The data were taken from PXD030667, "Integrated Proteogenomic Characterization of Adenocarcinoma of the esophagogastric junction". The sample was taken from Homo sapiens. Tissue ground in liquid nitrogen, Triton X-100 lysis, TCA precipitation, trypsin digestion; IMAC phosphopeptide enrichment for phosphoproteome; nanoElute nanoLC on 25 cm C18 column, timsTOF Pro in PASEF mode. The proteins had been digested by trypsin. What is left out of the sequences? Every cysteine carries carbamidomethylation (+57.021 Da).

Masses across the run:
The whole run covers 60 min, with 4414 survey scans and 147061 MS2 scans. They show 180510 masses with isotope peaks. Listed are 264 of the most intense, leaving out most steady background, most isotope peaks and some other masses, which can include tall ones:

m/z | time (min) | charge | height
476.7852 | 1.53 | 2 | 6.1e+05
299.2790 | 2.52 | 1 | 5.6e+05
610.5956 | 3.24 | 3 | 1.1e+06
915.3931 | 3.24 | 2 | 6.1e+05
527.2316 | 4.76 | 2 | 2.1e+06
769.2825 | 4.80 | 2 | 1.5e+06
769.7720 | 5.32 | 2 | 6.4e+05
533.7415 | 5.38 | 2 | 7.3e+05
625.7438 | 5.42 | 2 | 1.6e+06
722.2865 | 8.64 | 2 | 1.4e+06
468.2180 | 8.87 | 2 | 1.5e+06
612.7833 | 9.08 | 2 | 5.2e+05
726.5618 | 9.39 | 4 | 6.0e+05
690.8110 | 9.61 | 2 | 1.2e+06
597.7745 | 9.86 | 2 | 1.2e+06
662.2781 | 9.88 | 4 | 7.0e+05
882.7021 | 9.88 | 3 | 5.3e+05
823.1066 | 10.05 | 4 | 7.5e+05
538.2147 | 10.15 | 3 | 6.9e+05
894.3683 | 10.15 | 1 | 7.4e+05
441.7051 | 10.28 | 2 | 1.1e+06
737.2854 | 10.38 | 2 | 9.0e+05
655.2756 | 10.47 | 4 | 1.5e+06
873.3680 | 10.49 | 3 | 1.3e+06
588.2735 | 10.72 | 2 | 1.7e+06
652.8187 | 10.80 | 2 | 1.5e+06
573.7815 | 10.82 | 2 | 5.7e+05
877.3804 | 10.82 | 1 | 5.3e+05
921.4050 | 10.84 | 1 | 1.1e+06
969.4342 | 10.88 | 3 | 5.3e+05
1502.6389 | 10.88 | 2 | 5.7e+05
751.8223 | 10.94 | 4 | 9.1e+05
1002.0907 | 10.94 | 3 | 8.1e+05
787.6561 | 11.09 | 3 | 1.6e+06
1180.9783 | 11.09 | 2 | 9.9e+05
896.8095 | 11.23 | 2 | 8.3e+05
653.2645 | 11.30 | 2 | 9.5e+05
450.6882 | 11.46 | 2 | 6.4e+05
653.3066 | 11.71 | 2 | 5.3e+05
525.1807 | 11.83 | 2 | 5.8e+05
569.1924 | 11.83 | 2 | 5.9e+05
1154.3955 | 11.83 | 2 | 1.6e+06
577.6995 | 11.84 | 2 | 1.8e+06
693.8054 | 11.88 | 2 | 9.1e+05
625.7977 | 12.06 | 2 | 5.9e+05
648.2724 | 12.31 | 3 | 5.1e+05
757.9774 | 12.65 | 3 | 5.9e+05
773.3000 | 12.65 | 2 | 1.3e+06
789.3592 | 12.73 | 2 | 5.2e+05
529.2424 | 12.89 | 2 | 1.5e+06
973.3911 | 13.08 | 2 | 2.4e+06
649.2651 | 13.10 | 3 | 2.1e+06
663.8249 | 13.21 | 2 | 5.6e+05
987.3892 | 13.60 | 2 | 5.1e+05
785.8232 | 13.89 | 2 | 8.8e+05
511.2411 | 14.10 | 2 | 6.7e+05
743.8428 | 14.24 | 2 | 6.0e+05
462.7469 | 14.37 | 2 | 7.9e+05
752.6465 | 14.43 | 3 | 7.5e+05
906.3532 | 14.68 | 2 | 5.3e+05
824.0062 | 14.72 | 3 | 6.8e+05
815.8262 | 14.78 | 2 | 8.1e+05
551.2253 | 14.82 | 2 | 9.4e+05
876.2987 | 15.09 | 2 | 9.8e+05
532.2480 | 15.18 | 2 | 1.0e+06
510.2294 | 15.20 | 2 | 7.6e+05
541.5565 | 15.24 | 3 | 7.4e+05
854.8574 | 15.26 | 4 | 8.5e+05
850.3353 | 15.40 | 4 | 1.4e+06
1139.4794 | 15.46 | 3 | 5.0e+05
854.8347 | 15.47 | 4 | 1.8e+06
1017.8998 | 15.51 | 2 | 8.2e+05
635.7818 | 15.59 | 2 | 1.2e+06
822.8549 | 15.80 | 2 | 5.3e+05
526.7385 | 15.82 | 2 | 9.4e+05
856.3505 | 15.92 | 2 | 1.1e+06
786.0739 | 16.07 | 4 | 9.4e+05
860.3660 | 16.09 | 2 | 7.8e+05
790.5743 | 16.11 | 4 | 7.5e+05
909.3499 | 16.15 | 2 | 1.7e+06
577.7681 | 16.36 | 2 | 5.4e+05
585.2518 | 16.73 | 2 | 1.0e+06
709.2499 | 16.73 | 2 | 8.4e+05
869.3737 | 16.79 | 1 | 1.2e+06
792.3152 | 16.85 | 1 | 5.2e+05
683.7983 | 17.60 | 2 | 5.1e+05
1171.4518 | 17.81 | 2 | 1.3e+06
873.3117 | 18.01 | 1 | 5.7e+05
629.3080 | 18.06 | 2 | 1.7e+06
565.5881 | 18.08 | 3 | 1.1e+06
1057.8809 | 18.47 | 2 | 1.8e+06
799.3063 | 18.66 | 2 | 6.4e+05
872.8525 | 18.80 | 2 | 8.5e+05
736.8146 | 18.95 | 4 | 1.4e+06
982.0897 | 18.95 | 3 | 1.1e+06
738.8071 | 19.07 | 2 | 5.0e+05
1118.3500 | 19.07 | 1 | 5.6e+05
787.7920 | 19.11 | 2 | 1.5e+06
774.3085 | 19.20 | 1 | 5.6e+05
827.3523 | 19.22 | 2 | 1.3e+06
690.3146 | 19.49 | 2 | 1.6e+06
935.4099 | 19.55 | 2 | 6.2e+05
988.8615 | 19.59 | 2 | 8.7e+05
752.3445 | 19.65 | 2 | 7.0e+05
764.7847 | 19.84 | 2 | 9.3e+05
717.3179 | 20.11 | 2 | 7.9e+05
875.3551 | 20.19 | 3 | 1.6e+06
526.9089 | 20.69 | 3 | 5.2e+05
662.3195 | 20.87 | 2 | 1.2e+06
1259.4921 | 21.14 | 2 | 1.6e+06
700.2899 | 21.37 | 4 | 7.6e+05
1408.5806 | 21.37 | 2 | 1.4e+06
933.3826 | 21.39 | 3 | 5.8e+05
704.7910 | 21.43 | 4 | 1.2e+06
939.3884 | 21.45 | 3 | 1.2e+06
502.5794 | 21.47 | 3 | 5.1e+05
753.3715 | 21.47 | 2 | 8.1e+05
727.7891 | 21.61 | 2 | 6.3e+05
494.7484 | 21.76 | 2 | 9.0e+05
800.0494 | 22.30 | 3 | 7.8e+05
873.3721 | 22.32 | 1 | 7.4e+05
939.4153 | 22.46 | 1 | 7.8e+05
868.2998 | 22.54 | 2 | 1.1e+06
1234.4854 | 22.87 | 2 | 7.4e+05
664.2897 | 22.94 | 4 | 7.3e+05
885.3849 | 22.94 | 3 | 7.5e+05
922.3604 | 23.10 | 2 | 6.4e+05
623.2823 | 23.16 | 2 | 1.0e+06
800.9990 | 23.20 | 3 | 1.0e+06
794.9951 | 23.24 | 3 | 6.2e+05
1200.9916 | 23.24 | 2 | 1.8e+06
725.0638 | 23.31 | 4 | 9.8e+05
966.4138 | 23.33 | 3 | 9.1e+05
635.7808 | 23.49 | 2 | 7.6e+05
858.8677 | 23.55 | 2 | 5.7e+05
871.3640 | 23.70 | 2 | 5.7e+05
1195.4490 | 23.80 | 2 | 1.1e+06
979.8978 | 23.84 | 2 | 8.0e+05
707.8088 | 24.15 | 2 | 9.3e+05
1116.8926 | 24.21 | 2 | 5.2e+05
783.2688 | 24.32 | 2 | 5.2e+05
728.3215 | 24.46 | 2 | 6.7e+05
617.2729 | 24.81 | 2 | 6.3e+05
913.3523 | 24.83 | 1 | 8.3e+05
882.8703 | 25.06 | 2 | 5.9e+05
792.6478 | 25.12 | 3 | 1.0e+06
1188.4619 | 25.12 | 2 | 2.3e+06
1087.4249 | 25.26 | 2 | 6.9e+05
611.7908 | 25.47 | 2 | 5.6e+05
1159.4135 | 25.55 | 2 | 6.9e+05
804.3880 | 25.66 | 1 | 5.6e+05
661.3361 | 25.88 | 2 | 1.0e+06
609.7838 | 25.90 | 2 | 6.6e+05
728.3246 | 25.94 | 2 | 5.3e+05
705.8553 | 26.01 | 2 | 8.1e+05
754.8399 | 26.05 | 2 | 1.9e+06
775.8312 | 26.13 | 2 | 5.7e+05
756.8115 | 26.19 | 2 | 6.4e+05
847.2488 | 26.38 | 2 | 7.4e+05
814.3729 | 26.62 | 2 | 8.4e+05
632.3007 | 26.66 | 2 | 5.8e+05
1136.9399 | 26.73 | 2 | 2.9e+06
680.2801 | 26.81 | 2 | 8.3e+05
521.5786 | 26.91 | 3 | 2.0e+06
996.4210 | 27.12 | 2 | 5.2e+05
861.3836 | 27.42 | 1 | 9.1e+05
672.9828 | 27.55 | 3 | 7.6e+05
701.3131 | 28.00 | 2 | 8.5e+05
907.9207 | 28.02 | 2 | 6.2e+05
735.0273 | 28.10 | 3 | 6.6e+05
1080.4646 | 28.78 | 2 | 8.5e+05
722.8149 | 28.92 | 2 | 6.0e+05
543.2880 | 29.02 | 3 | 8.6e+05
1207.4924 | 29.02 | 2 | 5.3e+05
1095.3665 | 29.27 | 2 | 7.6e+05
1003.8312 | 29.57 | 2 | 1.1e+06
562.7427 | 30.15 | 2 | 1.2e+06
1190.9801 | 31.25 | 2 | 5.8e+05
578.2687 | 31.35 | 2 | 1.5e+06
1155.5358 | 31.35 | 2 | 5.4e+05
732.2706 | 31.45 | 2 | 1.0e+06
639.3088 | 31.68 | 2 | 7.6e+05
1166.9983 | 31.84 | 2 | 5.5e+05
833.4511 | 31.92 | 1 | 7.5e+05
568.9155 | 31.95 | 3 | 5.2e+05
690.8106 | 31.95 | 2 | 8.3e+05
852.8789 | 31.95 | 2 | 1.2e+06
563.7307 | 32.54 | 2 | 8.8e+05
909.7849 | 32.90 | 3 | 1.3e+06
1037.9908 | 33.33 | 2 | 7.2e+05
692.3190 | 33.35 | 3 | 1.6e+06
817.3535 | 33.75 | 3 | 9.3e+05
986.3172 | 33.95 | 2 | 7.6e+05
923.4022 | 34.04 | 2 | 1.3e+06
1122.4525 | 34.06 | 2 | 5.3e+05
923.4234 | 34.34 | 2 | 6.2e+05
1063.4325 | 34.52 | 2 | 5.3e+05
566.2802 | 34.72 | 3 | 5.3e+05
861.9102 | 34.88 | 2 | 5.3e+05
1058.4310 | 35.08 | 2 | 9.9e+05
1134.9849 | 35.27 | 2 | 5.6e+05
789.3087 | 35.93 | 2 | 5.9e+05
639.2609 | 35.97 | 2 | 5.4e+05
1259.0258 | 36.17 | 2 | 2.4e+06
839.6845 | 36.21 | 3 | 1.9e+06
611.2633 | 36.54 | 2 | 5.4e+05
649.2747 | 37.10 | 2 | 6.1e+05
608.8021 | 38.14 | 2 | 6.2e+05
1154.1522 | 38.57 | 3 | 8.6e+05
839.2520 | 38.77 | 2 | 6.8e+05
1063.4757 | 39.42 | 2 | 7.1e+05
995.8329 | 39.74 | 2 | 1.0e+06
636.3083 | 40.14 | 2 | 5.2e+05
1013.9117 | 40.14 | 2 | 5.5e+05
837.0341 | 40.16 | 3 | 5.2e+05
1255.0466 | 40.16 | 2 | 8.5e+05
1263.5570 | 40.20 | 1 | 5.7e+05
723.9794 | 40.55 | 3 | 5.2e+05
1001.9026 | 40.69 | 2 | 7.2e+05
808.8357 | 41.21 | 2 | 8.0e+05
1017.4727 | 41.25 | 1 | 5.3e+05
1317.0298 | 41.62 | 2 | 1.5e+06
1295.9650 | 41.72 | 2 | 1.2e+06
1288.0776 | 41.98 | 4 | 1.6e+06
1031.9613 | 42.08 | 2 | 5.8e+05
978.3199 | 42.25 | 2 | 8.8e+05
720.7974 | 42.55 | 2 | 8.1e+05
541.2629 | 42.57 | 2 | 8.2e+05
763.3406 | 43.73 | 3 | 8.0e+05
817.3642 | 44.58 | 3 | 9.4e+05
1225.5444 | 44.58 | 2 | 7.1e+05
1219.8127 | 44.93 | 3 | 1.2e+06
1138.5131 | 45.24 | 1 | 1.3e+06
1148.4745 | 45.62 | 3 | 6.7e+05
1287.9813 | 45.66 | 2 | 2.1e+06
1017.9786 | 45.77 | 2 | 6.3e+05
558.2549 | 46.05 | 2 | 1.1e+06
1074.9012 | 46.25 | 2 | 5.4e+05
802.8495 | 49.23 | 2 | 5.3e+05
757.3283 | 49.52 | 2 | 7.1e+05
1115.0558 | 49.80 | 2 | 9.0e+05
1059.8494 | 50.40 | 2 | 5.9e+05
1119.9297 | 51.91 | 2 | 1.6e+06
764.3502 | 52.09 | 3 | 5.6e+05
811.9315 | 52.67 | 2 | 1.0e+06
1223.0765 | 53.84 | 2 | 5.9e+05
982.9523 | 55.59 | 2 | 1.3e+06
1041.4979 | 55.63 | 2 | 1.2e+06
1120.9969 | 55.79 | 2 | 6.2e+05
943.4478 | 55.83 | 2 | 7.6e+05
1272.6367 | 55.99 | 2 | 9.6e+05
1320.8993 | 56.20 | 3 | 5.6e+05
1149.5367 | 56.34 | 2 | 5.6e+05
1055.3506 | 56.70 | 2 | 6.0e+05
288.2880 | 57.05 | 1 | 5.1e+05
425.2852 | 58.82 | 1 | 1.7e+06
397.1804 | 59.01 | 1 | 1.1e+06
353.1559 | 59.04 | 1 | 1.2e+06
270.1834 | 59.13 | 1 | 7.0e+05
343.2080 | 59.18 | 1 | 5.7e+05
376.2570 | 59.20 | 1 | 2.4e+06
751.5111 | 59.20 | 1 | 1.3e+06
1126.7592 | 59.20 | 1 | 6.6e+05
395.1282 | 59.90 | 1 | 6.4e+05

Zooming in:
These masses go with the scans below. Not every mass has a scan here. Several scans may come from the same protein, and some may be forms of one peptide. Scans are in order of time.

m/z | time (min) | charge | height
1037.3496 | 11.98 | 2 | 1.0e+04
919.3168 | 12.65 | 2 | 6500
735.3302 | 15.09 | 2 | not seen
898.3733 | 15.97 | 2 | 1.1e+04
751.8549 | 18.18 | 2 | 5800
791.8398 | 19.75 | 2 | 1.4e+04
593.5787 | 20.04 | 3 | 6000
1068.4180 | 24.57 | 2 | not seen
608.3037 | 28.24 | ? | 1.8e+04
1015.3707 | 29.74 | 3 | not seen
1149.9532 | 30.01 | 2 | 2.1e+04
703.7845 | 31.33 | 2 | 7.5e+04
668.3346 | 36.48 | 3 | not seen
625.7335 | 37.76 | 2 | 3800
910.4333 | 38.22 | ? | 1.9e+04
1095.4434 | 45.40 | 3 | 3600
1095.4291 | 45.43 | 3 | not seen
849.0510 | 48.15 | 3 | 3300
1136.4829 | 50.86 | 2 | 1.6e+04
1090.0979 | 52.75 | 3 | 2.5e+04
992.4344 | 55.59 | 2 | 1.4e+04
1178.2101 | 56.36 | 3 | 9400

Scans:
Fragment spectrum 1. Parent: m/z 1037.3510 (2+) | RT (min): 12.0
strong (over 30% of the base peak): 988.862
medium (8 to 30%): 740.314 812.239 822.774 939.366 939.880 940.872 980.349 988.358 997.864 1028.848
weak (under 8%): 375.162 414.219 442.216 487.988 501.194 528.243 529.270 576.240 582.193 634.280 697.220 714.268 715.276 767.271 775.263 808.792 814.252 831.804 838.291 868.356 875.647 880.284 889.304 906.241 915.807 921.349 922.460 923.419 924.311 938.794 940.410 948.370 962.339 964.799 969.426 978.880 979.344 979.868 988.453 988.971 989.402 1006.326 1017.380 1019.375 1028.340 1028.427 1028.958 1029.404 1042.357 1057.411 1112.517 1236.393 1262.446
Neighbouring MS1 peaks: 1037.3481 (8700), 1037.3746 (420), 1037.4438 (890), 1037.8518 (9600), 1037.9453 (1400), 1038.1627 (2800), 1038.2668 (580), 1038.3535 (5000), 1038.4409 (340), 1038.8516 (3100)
Interpreted peaks: 528.243 = y4, 740.314 = y6 +PD, 1262.446 = y10, 582.193 = b4, 697.220 = b5 +D, 812.239 = b6 +D, 714.268 = b6-H3PO4, 1236.393 = b10-H3PO4, 988.358 = parent-H3PO4(2+), 1028.340 = parent-H2O(2+), 1028.848 = parent-NH3(2+)
Peptide call: RES[Phospho]EDDPES[Phospho]EPDDHEK (probable, 90%)
From: Intron Large complex component GCFC2 (GCFC2, P16383)

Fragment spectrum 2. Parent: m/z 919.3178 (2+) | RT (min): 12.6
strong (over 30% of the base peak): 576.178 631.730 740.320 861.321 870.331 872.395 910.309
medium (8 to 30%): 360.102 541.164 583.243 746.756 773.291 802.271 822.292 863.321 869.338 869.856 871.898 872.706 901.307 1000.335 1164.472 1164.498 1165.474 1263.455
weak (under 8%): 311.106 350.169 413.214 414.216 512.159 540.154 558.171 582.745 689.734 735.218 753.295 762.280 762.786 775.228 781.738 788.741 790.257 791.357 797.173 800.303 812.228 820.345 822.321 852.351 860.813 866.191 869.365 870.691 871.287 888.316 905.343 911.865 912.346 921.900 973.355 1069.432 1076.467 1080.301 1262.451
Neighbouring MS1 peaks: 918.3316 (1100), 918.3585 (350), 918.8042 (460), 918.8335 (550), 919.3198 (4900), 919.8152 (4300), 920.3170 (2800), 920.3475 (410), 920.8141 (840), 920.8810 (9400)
Relative to scan 1, this peptide measures about 236.07 Da lighter. Shared peaks include scan 1's y6 and y10. Shifted by that mass: scan 1's b6 to 576.178 (b5 here).
Interpreted peaks: 413.214 = y3 +HEK, 740.320 = y6 +PDD, 869.365 = y7 +E, 1262.451 = y10 +PES[Phospho], 631.730 = y10(2+), 746.756 = y12(2+) +DD, 576.178 = b5, 802.271 = b7 +PE, 781.738 = b13(2+), 1164.472 = y10-H3PO4, 582.745 = y10-H3PO4(2+), 762.280 = y13-H3PO4(2+), 558.171 = b5-H2O, 871.287 = b8-H3PO4, 1000.335 = b9-H3PO4, 1080.301 = b9-H2O, 870.331 = parent-H3PO4(2+), 910.309 = parent-H2O(2+), 360.102 = internal EDD, 735.218 = internal PES[Phospho]EPD, 762.786 = y13-H3PO4(2+) isotope
Peptide call: ESEDDPES[Phospho]EPDDHEK (secure, 99%)
From: Intron Large complex component GCFC2 (GCFC2, P16383)

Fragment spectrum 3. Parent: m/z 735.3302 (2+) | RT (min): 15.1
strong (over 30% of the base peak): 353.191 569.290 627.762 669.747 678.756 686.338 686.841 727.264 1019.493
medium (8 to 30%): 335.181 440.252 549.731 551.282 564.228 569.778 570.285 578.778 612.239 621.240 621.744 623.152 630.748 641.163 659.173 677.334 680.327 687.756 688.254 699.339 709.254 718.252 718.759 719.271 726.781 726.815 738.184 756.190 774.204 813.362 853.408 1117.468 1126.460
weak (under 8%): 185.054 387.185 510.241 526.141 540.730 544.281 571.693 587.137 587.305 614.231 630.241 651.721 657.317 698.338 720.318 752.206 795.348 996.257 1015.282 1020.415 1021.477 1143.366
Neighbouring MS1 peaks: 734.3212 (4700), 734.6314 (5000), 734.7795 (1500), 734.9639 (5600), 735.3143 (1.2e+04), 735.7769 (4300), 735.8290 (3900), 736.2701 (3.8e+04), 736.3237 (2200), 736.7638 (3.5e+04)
Interpreted peaks: no assignments
Peptide call: unidentified

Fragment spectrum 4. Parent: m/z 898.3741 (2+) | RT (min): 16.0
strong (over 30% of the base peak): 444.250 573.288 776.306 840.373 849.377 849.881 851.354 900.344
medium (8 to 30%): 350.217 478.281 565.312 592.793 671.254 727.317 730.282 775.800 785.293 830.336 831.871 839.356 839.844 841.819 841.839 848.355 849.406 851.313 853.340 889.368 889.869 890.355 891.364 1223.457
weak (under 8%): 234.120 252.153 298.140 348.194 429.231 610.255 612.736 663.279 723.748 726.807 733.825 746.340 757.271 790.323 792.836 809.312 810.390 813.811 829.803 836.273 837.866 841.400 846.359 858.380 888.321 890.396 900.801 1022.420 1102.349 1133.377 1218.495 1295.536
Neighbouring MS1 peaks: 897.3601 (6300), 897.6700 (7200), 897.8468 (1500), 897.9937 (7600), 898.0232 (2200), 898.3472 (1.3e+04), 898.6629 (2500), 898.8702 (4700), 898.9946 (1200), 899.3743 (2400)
Interpreted peaks: 444.250 = y4, 573.288 = y5 +E, 841.839 = y15(2+), 350.217 = b3 +IHV, 478.281 = b4 +Q, 565.312 = b5 +S, 1223.457 = b11, 792.836 = y15-H3PO4(2+), 849.377 = parent-H3PO4(2+), 889.368 = parent-H2O(2+), 889.869 = parent-NH3(2+), 298.140 = internal EPA, 849.881 = parent-H3PO4(2+) isotope
Peptide call: IHVQSSS[Phospho]DSSDEPAEK (outside chance, 30%); or IHVQSS[Phospho]SDSSDEPAEK (outside chance, 30%); or IHVQSSSDS[Phospho]SDEPAEK (outside chance, 20%); or IHVQSSSDSS[Phospho]DEPAEK (outside chance, 10%); or another sequence or form (outside chance, 10%)
The doubt is over which residue is modified.
From: Cotranscriptional regulator ARB2A (ARB2A, Q8WUF8)

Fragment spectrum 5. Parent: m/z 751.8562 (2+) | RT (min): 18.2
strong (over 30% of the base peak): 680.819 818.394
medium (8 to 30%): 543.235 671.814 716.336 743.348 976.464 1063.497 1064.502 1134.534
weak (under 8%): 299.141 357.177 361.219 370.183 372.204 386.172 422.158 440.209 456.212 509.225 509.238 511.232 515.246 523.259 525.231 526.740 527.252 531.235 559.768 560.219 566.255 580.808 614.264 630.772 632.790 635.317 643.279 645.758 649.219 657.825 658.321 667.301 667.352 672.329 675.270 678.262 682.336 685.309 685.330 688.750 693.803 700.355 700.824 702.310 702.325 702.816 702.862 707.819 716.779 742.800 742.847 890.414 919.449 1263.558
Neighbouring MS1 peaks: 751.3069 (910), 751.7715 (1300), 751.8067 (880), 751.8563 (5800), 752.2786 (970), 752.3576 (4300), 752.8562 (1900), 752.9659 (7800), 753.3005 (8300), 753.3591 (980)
Interpreted peaks: 361.219 = y3 +VSR, 818.394 = y8, 919.449 = y9 +T, 976.464 = y10 +G, 1063.497 = y11 +S, 1134.534 = y12 +A, 1263.558 = y13 +E, 680.819 = y14(2+) +P, 716.336 = y15(2+) +A, 440.209 = b5, 527.252 = b6 +S, 685.309 = b8 +GT, 523.259 = y11-H2O(2+), 671.814 = y14-H2O(2+), 707.819 = y15-NH3(2+), 509.238 = b6-H2O, 566.255 = b7-H2O, 667.301 = b8-H2O, 742.847 = parent-H2O(2+), 743.348 = parent-NH3(2+), 543.235 = internal PEASGT, 1064.502 = y11 isotope
Peptide call: AAPEASGTPSSDAVSR (secure, 99%)
From: Coronin-1A (CORO1A, P31146)

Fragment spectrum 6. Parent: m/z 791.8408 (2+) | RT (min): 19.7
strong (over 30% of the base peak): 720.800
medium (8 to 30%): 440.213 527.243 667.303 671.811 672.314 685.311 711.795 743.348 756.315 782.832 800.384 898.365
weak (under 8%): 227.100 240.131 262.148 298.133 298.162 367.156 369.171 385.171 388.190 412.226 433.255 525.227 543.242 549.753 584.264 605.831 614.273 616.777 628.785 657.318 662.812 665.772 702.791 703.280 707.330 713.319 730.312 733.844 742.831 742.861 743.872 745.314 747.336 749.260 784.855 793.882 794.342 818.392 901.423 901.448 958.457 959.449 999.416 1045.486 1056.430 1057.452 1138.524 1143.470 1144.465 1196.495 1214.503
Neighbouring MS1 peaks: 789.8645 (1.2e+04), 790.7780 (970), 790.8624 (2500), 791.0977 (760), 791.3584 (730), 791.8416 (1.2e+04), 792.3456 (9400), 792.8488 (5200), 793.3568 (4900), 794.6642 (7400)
Relative to scan 5, the neutral mass is about 79.97 Da heavier. Shared peaks include that scan's b5, b6 and b8. Shifted by that mass: scan 5's y8 to 898.365, y9 to 999.416, y10 to 1056.430, y11 to 1143.470, y12 to 1214.503.
Interpreted peaks: 262.148 = y2 +SR, 898.365 = y8, 999.416 = y9 +T, 1056.430 = y10 +G, 1143.470 = y11 +S, 1214.503 = y12 +A, 720.800 = y14(2+) +PE, 756.315 = y15(2+) +A, 240.131 = b3 +AAP, 369.171 = b4 +E, 440.213 = b5 +A, 527.243 = b6 +S, 584.264 = b7 +G, 685.311 = b8 +T, 800.384 = y8-H3PO4, 901.448 = y9-H3PO4, 958.457 = y10-H3PO4, 1045.486 = y11-H3PO4, 1196.495 = y12-H2O, 671.811 = y14-H3PO4(2+), 711.795 = y14-H2O(2+), 707.330 = y15-H3PO4(2+), 667.303 = b8-H2O, 657.318 = a8, 742.861 = parent-H3PO4(2+), 782.832 = parent-H2O(2+), 227.100 = internal PE, 385.171 = internal PEAS, 1144.465 = y11 isotope
Peptide call: AAPEASGTPSS[Phospho]DAVSR (uncertain, 50%); or AAPEASGTPS[Phospho]SDAVSR (outside chance, 35%); or AAPEASGTPSSDAVS[Phospho]R (outside chance, 10%)
The doubt is over which residue is modified.
From: Coronin-1A (CORO1A, P31146)

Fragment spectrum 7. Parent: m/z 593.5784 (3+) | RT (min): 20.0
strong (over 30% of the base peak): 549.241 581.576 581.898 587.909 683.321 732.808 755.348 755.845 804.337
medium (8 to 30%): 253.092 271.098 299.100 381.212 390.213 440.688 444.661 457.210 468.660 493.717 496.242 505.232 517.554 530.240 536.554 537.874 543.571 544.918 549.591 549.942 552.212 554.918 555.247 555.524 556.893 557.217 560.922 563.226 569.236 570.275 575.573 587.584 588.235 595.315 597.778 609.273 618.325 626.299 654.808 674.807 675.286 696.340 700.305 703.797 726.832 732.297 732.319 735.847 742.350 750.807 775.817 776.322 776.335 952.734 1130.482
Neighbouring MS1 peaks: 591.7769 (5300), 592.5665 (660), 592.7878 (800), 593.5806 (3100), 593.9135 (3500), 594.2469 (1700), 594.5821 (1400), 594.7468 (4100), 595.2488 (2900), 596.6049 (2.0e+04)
Interpreted peaks: 381.212 = y3 +FSK, 496.242 = y4 +D, 595.315 = y5 +V, 776.322 = y6 +T[Phospho], 675.286 = y11(2+), 703.797 = y12(2+) +G, 732.319 = y13(2+) +G, 775.817 = y14(2+) +S, 517.554 = y14(3+), 804.337 = y15(2+) +G, 626.299 = y11-H3PO4(2+), 654.808 = y12-H3PO4(2+), 683.321 = y13-H3PO4(2+), 726.832 = y14-H3PO4(2+), 755.348 = y15-H3PO4(2+), 299.100 = b4-NH3, 560.922 = parent-H3PO4(3+), 587.584 = parent-H2O(3+), 587.909 = parent-NH3(3+), 755.845 = y15-H3PO4(2+) isotope
Peptide call: GNGSGGSRENST[Phospho]VDFSK (uncertain, 50%); or GNGSGGSRENS[Phospho]TVDFSK (uncertain, 45%)
The doubt is over which residue is modified.
From: Sodium bicarbonate cotransporter 3 (SLC4A7, Q9Y6M7)

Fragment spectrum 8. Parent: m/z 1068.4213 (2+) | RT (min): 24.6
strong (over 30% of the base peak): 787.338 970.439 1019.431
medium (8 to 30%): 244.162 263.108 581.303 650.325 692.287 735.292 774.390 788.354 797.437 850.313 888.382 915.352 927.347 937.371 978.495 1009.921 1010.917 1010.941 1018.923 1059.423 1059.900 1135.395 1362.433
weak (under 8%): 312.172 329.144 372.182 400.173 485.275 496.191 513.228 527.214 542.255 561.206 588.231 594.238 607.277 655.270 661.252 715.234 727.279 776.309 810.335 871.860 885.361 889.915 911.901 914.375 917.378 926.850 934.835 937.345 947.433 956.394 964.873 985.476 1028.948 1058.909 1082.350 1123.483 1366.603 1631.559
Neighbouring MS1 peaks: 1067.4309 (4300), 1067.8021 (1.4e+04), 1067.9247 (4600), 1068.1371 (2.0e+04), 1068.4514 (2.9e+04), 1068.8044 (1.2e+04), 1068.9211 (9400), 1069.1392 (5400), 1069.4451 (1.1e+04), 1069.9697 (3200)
Interpreted peaks: 244.162 = y2 +PK, 774.390 = y7, 1631.559 = y14, 937.371 = y16(2+) +NK, 735.292 = b6, 850.313 = b7 +D, 937.345 = b8 +S, 1362.433 = b11 +DT[Phospho]E, 888.382 = y16-H3PO4(2+), 1135.395 = b10-H3PO4, 1019.431 = parent-H3PO4(2+), 1059.423 = parent-H2O(2+), 1059.900 = parent-NH3(2+)
Peptide call: FDNKDDDSDT[Phospho]ETSNDLPK (outside chance, 35%); or FDNKDDDS[Phospho]DTETSNDLPK (outside chance, 20%); or another sequence or form (uncertain, 45%)
The doubt is over which residue is modified.
From: Zinc finger protein 639 (ZNF639, Q9UID6), if the peptide is right

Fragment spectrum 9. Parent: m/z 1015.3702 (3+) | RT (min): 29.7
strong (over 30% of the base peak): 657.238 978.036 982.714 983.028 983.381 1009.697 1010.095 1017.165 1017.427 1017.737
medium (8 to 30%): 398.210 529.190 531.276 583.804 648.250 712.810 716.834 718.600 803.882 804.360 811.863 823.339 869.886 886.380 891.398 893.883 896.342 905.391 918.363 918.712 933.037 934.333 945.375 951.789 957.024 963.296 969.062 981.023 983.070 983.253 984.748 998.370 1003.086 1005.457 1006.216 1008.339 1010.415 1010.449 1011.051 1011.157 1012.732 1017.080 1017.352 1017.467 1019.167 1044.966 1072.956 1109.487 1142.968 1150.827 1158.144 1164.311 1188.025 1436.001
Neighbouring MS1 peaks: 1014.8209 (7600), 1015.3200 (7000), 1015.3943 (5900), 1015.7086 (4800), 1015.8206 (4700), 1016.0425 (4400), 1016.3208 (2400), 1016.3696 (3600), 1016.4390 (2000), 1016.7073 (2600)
Interpreted peaks: 1005.457 = y7, 823.339 = b14-H3PO4(2+), 982.714 = parent-H3PO4(3+), 1009.697 = parent-NH3(3+)
Peptide call: NEETS[Phospho]EESQEDEKQDT[Phospho]WEQQQMR (outside chance, 20%); or NEET[Phospho]SEESQEDEKQDT[Phospho]WEQQQMR (outside chance, 10%); or NEETS[Phospho]EES[Phospho]QEDEKQDTWEQQQMR (outside chance, 10%); or NEETSEES[Phospho]QEDEKQDT[Phospho]WEQQQMR (outside chance, 5%); or another sequence or form (uncertain, 55%)
The doubt is over which residue is modified.
From: Intron Large complex component GCFC2 (GCFC2, P16383), if the peptide is right

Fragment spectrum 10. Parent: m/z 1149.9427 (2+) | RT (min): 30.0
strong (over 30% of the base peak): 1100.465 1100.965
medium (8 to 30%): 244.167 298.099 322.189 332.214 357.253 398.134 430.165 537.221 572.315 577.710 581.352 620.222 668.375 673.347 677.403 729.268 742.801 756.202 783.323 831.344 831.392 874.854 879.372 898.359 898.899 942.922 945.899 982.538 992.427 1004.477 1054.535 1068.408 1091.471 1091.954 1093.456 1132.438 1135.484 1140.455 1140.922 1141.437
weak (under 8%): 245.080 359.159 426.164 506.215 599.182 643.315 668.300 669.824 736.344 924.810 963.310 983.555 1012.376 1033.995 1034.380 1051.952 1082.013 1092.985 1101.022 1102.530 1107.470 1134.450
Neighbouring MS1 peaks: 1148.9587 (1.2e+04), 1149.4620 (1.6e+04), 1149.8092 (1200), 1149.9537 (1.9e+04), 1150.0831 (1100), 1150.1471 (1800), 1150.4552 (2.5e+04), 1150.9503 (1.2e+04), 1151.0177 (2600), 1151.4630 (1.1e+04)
Interpreted peaks: 244.167 = y2 +PK, 357.253 = y3 +L, 673.347 = y6 +SND, 1004.477 = y9 +TET, 1068.408 = y18(2+), 426.164 = b3 +YFD, 668.300 = b5 +NK, 783.323 = b6 +D, 898.359 = b7 +D, 831.344 = y15-H3PO4(2+), 945.899 = y17-H3PO4(2+), 963.310 = b16-NH3(2+), 1100.965 = parent-H3PO4(2+), 1140.922 = parent-H2O(2+), 1141.437 = parent-NH3(2+)
Peptide call: YFDNKDDDS[Phospho]DTETSNDLPK (probable, 90%); or YFDNKDDDSDT[Phospho]ETSNDLPK (outside chance, 5%)
The doubt is over which residue is modified.
From: Zinc finger protein 639 (ZNF639, Q9UID6)

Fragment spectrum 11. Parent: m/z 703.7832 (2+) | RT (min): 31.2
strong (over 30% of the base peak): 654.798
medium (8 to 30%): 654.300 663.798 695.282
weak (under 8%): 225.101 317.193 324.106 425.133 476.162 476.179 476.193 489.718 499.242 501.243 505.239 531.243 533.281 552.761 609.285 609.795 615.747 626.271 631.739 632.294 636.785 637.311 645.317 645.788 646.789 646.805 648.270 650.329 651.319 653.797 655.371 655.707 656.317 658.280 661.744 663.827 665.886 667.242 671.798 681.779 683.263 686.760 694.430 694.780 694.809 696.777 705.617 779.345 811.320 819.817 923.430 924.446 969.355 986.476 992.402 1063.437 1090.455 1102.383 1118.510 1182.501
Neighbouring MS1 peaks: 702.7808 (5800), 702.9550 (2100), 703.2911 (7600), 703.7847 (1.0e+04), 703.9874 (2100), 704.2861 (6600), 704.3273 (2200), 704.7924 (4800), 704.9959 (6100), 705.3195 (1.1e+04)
Interpreted peaks: 317.193 = y3 +AAR, 650.329 = y6 +AFD, 923.430 = y8 +LC, 1090.455 = y9 +S[Phospho], 499.242 = b4-H3PO4, 992.402 = b8-H3PO4, 1063.437 = b9-H3PO4, 654.798 = parent-H3PO4(2+), 694.780 = parent-H2O(2+), 695.282 = parent-NH3(2+)
Peptide call: RCS[Phospho]LCAFDAAR (secure, 99%)
From: Keratinocyte-associated protein 3 (KRTCAP3, Q53RY4) (or a close relative)

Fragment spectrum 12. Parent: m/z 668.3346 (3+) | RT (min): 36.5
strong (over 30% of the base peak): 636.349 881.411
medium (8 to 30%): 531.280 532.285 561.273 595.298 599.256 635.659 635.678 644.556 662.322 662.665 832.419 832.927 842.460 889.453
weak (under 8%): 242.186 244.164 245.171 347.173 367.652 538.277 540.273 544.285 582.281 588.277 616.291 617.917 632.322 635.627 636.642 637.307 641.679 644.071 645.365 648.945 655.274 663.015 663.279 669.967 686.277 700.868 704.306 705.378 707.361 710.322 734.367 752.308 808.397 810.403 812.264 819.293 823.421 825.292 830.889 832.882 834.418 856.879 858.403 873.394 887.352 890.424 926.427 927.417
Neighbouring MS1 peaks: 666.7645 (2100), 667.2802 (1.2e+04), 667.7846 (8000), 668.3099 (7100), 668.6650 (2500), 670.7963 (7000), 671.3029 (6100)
Interpreted peaks: 244.164 = y2 +PK, 531.280 = y5 +GET, 842.460 = y8 +PTL, 832.882 = y15(2+), 881.411 = y16(2+) +P, 242.186 = b2 +KI, 734.367 = y14-H3PO4(2+), 832.419 = y16-H3PO4(2+), 532.285 = b10-H3PO4(2+), 635.678 = parent-H3PO4(3+), 662.322 = parent-H2O(3+), 662.665 = parent-NH3(3+), 595.298 = internal PVFHN, 832.927 = y16-H3PO4(2+) isotope
Peptide call: KIPVFHNGST[Phospho]PTLGETPK (uncertain, 60%); or KIPVFHNGS[Phospho]TPTLGETPK (outside chance, 25%)
The doubt is over which residue is modified.
From: Sodium bicarbonate cotransporter 3 (SLC4A7, Q9Y6M7)

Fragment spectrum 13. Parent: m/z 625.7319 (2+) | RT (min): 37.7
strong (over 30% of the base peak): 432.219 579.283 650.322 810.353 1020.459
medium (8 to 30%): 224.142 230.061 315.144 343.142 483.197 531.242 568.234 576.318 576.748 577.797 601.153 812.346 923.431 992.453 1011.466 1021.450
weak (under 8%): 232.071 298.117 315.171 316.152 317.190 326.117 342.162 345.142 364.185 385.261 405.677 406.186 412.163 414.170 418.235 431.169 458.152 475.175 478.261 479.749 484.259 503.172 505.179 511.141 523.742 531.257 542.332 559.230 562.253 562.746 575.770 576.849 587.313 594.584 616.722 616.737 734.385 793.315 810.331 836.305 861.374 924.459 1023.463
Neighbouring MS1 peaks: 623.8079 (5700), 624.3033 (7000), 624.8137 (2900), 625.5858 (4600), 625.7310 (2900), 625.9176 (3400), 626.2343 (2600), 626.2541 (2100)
Compared with scan 11, this peptide measures about 156.10 Da lighter. Shared peaks include that scan's y3, y6 and y8.
Interpreted peaks: 317.190 = y3 +AAR, 432.219 = y4 +D, 579.283 = y5 +F, 650.322 = y6 +A, 810.353 = y7 +C, 405.677 = y7(2+), 923.431 = y8 +L, 601.153 = b4, 562.253 = y5-NH3, 793.315 = y7-NH3, 992.453 = y9-H3PO4, 230.061 = b2-H3PO4, 343.142 = b3-H3PO4, 503.172 = b4-H3PO4, 836.305 = b7-H3PO4, 576.748 = parent-H3PO4(2+), 616.737 = parent-H2O(2+)
Peptide call: CS[Phospho]LCAFDAAR (secure, 99%)
From: Keratinocyte-associated protein 3 (KRTCAP3, Q53RY4) (or a close relative)

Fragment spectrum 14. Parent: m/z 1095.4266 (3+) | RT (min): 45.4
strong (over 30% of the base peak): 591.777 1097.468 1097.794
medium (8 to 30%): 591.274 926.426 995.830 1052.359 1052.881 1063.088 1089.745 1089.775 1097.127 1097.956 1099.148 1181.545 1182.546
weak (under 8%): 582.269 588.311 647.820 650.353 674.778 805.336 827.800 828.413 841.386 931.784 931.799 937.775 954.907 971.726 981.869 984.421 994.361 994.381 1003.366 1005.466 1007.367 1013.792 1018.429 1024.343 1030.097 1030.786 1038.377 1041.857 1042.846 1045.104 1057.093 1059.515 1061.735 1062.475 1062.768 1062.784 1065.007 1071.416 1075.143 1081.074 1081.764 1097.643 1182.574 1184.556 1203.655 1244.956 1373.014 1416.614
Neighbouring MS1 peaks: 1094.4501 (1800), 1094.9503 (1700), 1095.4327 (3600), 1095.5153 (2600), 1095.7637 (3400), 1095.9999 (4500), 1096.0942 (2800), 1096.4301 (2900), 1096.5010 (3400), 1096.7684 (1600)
Interpreted peaks: 650.353 = y5, 926.426 = y7 +EM[Oxidation], 1181.545 = y10 +PSA, 591.274 = y10(2+), 647.820 = y11(2+) +L, 1097.956 = y19(2+), 995.830 = b17(2+), 1052.359 = b18(2+) +L, 582.269 = y10-H2O(2+), 984.421 = y18-H3PO4(2+), 1003.366 = b18-H3PO4(2+), 1062.768 = parent-H3PO4(3+), 1089.745 = parent-NH3(3+), 1182.546 = y10 isotope
Peptide call: VLS[Phospho]GNCNHQEGTS[Phospho]SDDELPSAEM[Oxidation]IDFQK (outside chance, 15%); or VLS[Phospho]GNCNHQEGTSS[Phospho]DDELPSAEM[Oxidation]IDFQK (outside chance, 15%); or VLSGNCNHQEGTS[Phospho]S[Phospho]DDELPSAEM[Oxidation]IDFQK (outside chance, 10%); or VLS[Phospho]GNCNHQEGT[Phospho]SSDDELPSAEM[Oxidation]IDFQK (outside chance, 10%); or another sequence or form (uncertain, 50%)
The doubt is over which residue is modified.
From: Intron Large complex component GCFC2 (GCFC2, P16383), if the peptide is right

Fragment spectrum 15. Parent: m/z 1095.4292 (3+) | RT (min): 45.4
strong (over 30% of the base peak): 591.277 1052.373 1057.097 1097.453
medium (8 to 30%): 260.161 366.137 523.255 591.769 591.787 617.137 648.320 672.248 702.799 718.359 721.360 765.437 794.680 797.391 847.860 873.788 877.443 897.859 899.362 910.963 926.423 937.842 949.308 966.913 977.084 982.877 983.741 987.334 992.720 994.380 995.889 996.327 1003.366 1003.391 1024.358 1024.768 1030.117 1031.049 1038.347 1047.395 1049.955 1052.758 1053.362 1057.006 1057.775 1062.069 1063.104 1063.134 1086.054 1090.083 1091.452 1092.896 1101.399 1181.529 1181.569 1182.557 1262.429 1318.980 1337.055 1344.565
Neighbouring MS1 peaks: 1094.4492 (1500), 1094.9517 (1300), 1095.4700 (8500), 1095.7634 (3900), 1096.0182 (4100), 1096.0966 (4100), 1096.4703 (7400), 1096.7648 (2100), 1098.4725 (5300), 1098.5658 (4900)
Interpreted peaks: 797.391 = y6, 926.423 = y7 +E, 1181.569 = y10 +PSA, 591.277 = y10(2+), 873.788 = b15(2+), 1052.373 = b18(2+) +DEL, 995.889 = y17-H2O(2+), 1181.529 = y21-H3PO4(2+), 987.334 = b17-NH3(2+), 1003.391 = b18-H3PO4(2+)
Peptide call: VLS[Phospho]GNCNHQEGTS[Phospho]SDDELPSAEM[Oxidation]IDFQK (outside chance, 20%); or VLS[Phospho]GNCNHQEGTSS[Phospho]DDELPSAEM[Oxidation]IDFQK (outside chance, 15%); or VLS[Phospho]GNCNHQEGT[Phospho]SSDDELPSAEM[Oxidation]IDFQK (outside chance, 10%); or VLSGNCNHQEGTS[Phospho]S[Phospho]DDELPSAEM[Oxidation]IDFQK (outside chance, 5%); or another sequence or form (uncertain, 50%)
The doubt is over which residue is modified.
From: Intron Large complex component GCFC2 (GCFC2, P16383), if the peptide is right

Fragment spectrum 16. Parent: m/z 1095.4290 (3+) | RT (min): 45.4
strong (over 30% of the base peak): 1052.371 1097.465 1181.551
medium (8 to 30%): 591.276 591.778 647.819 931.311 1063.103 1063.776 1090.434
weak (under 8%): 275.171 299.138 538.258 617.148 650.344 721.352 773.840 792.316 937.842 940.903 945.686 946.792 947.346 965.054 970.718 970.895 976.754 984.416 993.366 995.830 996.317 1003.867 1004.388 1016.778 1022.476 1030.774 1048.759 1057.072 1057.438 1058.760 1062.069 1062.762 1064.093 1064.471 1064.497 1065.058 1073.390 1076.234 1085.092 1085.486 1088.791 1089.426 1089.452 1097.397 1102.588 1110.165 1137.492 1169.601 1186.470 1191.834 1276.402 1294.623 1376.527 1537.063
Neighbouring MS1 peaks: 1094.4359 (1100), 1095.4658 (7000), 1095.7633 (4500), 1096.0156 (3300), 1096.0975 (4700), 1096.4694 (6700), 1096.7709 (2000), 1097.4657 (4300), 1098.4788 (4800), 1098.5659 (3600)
Interpreted peaks: 275.171 = y2 +QK, 650.344 = y5 +IDF, 1181.551 = y10, 591.276 = y10(2+), 1294.623 = y11 +L, 647.819 = y11(2+), 931.311 = b16(2+), 995.830 = b17(2+) +E, 1052.371 = b18(2+) +L, 984.416 = y18-H3PO4(2+), 1073.390 = b9-NH3, 1062.762 = parent-H3PO4(3+), 1089.426 = parent-H2O(3+), 591.778 = y10(2+) isotope, 1063.103 = parent-H3PO4(3+) isotope
Peptide call: VLS[Phospho]GNCNHQEGTSS[Phospho]DDELPSAEM[Oxidation]IDFQK (outside chance, 30%); or VLS[Phospho]GNCNHQEGTS[Phospho]SDDELPSAEM[Oxidation]IDFQK (outside chance, 25%); or VLS[Phospho]GNCNHQEGT[Phospho]SSDDELPSAEM[Oxidation]IDFQK (outside chance, 15%); or VLSGNCNHQEGTS[Phospho]S[Phospho]DDELPSAEM[Oxidation]IDFQK (outside chance, 10%); or another sequence or form (outside chance, 20%)
The doubt is over which residue is modified.
From: Intron Large complex component GCFC2 (GCFC2, P16383), if the peptide is right

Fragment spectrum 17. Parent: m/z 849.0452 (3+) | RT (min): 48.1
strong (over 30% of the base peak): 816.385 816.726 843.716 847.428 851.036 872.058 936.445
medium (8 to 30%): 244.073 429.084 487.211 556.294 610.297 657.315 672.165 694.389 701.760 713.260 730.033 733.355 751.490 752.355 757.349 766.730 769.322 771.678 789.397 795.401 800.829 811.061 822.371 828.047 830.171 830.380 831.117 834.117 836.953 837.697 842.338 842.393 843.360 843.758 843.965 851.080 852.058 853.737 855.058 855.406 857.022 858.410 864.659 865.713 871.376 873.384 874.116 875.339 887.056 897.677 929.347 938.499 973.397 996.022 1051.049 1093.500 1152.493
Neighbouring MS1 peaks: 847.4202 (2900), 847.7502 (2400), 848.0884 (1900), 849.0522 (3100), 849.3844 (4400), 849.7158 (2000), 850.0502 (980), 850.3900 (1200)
Interpreted peaks: no assignments
Peptide call: unknown

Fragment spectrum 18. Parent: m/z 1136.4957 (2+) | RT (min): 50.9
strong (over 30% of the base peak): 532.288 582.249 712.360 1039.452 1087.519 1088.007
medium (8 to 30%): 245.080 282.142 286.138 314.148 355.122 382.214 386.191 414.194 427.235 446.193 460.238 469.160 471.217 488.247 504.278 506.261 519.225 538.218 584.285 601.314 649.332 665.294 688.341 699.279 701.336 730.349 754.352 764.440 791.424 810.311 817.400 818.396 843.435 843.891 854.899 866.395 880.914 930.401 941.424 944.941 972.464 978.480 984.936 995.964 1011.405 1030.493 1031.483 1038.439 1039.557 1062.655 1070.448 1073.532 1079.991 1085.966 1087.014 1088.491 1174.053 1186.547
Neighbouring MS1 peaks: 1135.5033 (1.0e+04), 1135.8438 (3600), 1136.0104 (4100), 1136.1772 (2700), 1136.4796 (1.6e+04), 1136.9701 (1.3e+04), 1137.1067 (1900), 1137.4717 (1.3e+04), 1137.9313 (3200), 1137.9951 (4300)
Interpreted peaks: 532.288 = y4, 699.279 = y5 +S[Phospho], 941.424 = y7 +LE, 1070.448 = y8 +E, 286.138 = b3 +DGL, 414.194 = b4 +Q, 471.217 = b5 +G, 712.360 = b7 +QL, 601.314 = y5-H3PO4, 730.349 = y6-H3PO4, 810.311 = y6-H2O, 843.435 = y7-H3PO4, 972.464 = y8-H3PO4, 1073.532 = y9-H3PO4, 880.914 = y15-H3PO4(2+), 944.941 = y16-H3PO4(2+), 984.936 = y16-H2O(2+), 582.249 = b6-NH3, 1087.519 = parent-H3PO4(2+)
Peptide call: DGLQGQLEEMTELES[Phospho]PKCK (secure, 99%)
From: Keratinocyte-associated protein 3 (KRTCAP3, Q53RY4) (or a close relative)

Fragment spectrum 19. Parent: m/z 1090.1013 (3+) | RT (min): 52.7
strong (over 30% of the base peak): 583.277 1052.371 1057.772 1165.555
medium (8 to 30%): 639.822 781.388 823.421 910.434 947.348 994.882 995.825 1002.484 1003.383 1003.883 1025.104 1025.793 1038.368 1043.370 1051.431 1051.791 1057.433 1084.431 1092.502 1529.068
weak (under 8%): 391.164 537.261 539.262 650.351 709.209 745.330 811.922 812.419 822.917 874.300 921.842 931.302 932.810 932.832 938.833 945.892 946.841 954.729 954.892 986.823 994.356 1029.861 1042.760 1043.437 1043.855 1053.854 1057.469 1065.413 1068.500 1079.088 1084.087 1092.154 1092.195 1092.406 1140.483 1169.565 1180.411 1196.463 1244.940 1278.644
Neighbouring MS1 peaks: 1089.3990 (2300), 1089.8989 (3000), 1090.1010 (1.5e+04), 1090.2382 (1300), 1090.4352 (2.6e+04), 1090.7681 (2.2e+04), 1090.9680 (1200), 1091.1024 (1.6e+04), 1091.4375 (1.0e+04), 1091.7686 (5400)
Interpreted peaks: 537.261 = y4, 650.351 = y5 +I, 781.388 = y6 +M, 910.434 = y7 +E, 1068.500 = y9 +SA, 1165.555 = y10 +P, 583.277 = y10(2+), 1278.644 = y11 +L, 639.822 = y11(2+), 1065.413 = y18(2+), 745.330 = b7, 931.302 = b16(2+), 995.825 = b17(2+) +E, 1052.371 = b18(2+) +L, 946.841 = b17-H3PO4(2+), 986.823 = b17-H2O(2+), 1003.383 = b18-H3PO4(2+), 1043.370 = b18-H2O(2+), 1043.855 = b18-NH3(2+), 1057.433 = parent-H3PO4(3+), 1084.087 = parent-H2O(3+), 1084.431 = parent-NH3(3+), 947.348 = b17-H3PO4(2+) isotope, 1003.883 = b18-H3PO4(2+) isotope, 1057.772 = parent-H3PO4(3+) isotope
Peptide call: VLSGNCNHQEGTS[Phospho]S[Phospho]DDELPSAEMIDFQK (outside chance, 35%); or VLSGNCNHQEGT[Phospho]S[Phospho]SDDELPSAEMIDFQK (outside chance, 15%); or VLSGNCNHQEGT[Phospho]SS[Phospho]DDELPSAEMIDFQK (outside chance, 15%); or VLS[Phospho]GNCNHQEGTS[Phospho]SDDELPSAEMIDFQK (outside chance, 10%); or another sequence or form (outside chance, 25%)
The doubt is over which residue is modified.
From: Intron Large complex component GCFC2 (GCFC2, P16383), if the peptide is right

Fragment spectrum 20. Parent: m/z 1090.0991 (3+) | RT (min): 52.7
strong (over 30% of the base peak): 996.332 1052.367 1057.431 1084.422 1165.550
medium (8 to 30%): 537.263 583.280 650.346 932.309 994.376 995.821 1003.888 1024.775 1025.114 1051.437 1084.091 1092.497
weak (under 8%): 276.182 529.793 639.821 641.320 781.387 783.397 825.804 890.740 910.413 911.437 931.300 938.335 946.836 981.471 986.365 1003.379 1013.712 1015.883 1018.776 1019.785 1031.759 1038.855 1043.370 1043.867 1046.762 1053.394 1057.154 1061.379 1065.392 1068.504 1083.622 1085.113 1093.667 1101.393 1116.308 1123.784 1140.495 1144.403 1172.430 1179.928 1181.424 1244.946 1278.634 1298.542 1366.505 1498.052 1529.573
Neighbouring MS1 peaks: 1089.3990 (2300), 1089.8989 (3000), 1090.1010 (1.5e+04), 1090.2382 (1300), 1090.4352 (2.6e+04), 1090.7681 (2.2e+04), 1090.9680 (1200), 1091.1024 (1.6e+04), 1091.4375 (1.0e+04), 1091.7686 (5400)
Interpreted peaks: 537.263 = y4, 650.346 = y5 +I, 781.387 = y6 +M, 981.471 = y8 +AE, 1068.504 = y9 +S, 1165.550 = y10 +P, 583.280 = y10(2+), 1278.634 = y11 +L, 639.821 = y11(2+), 986.365 = y16(2+), 1065.392 = y18(2+) +GT, 931.300 = b16(2+), 995.821 = b17(2+) +E, 1052.367 = b18(2+) +L, 1144.403 = b20(2+) +PS, 1179.928 = b21(2+) +A, 1366.505 = b24(2+) +EMI, 946.836 = b17-H3PO4(2+), 1003.379 = b18-H3PO4(2+), 1043.370 = b18-H2O(2+), 1043.867 = b18-NH3(2+), 1057.431 = parent-H3PO4(3+), 1084.091 = parent-H2O(3+), 1084.422 = parent-NH3(3+)
Peptide call: VLSGNCNHQEGTS[Phospho]S[Phospho]DDELPSAEMIDFQK (outside chance, 25%); or VLS[Phospho]GNCNHQEGTSS[Phospho]DDELPSAEMIDFQK (outside chance, 20%); or VLS[Phospho]GNCNHQEGTS[Phospho]SDDELPSAEMIDFQK (outside chance, 20%); or VLS[Phospho]GNCNHQEGT[Phospho]SSDDELPSAEMIDFQK (outside chance, 10%); or another sequence or form (outside chance, 25%)
The doubt is over which residue is modified.
From: Intron Large complex component GCFC2 (GCFC2, P16383), if the peptide is right

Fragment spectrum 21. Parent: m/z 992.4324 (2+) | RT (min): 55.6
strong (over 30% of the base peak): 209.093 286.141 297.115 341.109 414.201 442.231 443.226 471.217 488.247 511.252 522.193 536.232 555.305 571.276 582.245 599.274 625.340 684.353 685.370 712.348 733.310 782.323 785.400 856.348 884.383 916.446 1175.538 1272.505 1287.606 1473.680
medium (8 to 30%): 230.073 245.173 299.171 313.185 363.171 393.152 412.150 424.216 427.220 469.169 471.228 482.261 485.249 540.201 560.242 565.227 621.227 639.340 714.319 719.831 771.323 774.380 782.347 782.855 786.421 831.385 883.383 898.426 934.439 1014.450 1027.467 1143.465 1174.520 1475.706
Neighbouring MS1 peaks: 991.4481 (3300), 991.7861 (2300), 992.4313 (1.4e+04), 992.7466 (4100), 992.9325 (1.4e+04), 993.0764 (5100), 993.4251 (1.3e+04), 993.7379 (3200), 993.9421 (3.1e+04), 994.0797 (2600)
Compared with scan 18, this peptide measures about 288.13 Da lighter. Recurring here: that scan's b3, b4, b5 and b7. Shifted by that mass: that scan's y8 to 782.323 (y6 here).
Interpreted peaks: 540.201 = y4, 782.323 = y6 +EL, 883.383 = y7 +T, 1143.465 = y9 +EM, 1272.505 = y10 +E, 286.141 = b3 +DGL, 414.201 = b4 +Q, 471.217 = b5 +G, 599.274 = b6 +Q, 712.348 = b7 +L, 313.185 = y3-H3PO4, 393.152 = y3-H2O, 442.231 = y4-H3PO4, 522.193 = y4-H2O, 555.305 = y5-H3PO4, 684.353 = y6-H3PO4, 785.400 = y7-H3PO4, 916.446 = y8-H3PO4, 1174.520 = y10-H3PO4, 1287.606 = y11-H3PO4, 582.245 = b6-NH3, 443.226 = a5, 299.171 = internal GLQ
Peptide call: DGLQGQLEEMTELES[Phospho]PK (secure, 99%)
From: Keratinocyte-associated protein 3 (KRTCAP3, Q53RY4) (or a close relative)

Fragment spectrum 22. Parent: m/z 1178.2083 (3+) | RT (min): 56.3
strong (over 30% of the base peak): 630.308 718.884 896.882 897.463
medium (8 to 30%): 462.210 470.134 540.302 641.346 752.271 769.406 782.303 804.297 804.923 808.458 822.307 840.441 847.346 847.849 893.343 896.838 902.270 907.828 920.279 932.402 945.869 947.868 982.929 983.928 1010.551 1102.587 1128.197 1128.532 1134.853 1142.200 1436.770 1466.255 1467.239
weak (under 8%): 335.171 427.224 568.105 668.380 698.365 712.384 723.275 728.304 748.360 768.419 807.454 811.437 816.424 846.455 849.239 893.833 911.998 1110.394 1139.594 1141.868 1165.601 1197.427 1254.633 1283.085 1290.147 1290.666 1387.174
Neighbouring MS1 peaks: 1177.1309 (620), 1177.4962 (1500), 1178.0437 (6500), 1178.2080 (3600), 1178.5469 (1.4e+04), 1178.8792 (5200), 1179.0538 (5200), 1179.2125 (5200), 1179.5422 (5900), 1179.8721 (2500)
Interpreted peaks: no assignments
Peptide call: no peptide assigned

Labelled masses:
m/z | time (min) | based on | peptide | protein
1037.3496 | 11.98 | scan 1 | RES[Phospho]EDDPES[Phospho]EPDDHEK | GCFC2
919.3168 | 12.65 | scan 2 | ESEDDPES[Phospho]EPDDHEK | GCFC2
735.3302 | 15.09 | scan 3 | not assigned | -
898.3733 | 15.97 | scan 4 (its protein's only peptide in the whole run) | IHVQSSS[Phospho]DSSDEPAEK (site uncertain) | ARB2A (rests on one peptide)
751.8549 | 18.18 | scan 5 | AAPEASGTPSSDAVSR | CORO1A
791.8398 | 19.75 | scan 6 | AAPEASGTPSS[Phospho]DAVSR (site uncertain) | CORO1A
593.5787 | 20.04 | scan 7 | GNGSGGSRENST[Phospho]VDFSK (site uncertain) | SLC4A7
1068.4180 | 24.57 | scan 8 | FDNKDDDSDT[Phospho]ETSNDLPK (only a guess) | ZNF639, if the peptide is right
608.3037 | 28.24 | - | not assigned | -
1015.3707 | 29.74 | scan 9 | NEETS[Phospho]EESQEDEKQDT[Phospho]WEQQQMR (only a guess) | GCFC2, if the peptide is right
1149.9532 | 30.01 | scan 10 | YFDNKDDDS[Phospho]DTETSNDLPK (site uncertain) | ZNF639
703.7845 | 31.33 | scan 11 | RCS[Phospho]LCAFDAAR | KRTCAP3 (or a close relative)
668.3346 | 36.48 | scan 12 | KIPVFHNGST[Phospho]PTLGETPK (site uncertain) | SLC4A7
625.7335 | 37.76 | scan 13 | CS[Phospho]LCAFDAAR | KRTCAP3 (or a close relative)
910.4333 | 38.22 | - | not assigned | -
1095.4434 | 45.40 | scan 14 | VLS[Phospho]GNCNHQEGTS[Phospho]SDDELPSAEM[Oxidation]IDFQK (only a guess) | GCFC2, if the peptide is right
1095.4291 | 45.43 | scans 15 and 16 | VLS[Phospho]GNCNHQEGTSS[Phospho]DDELPSAEM[Oxidation]IDFQK (only a guess) | GCFC2, if the peptide is right
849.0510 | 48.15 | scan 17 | not assigned | -
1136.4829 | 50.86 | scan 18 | DGLQGQLEEMTELES[Phospho]PKCK | KRTCAP3 (or a close relative)
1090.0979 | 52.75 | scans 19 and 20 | VLSGNCNHQEGTS[Phospho]S[Phospho]DDELPSAEMIDFQK (only a guess) | GCFC2, if the peptide is right
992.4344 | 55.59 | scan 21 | DGLQGQLEEMTELES[Phospho]PK | KRTCAP3 (or a close relative)
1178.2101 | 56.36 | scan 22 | not assigned | -

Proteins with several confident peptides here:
- Scans 1 and 2: 2 peptides of Intron Large complex component GCFC2 (GCFC2, P16383). These scans cover residues 172-187 of its 781 residues. Scans 9, 14, 15, 16, 19 and 20 may belong here too.
- Scans 7 and 12: 2 peptides of Sodium bicarbonate cotransporter 3 (SLC4A7, Q9Y6M7). These scans cover residues 397-413 and 548-565 of its 1214 residues.
- Scans 11, 13, 18 and 21: 4 peptides of Keratinocyte-associated protein 3 (KRTCAP3, Q53RY4). These scans cover residues 3-13 and 200-218 of its 240 residues.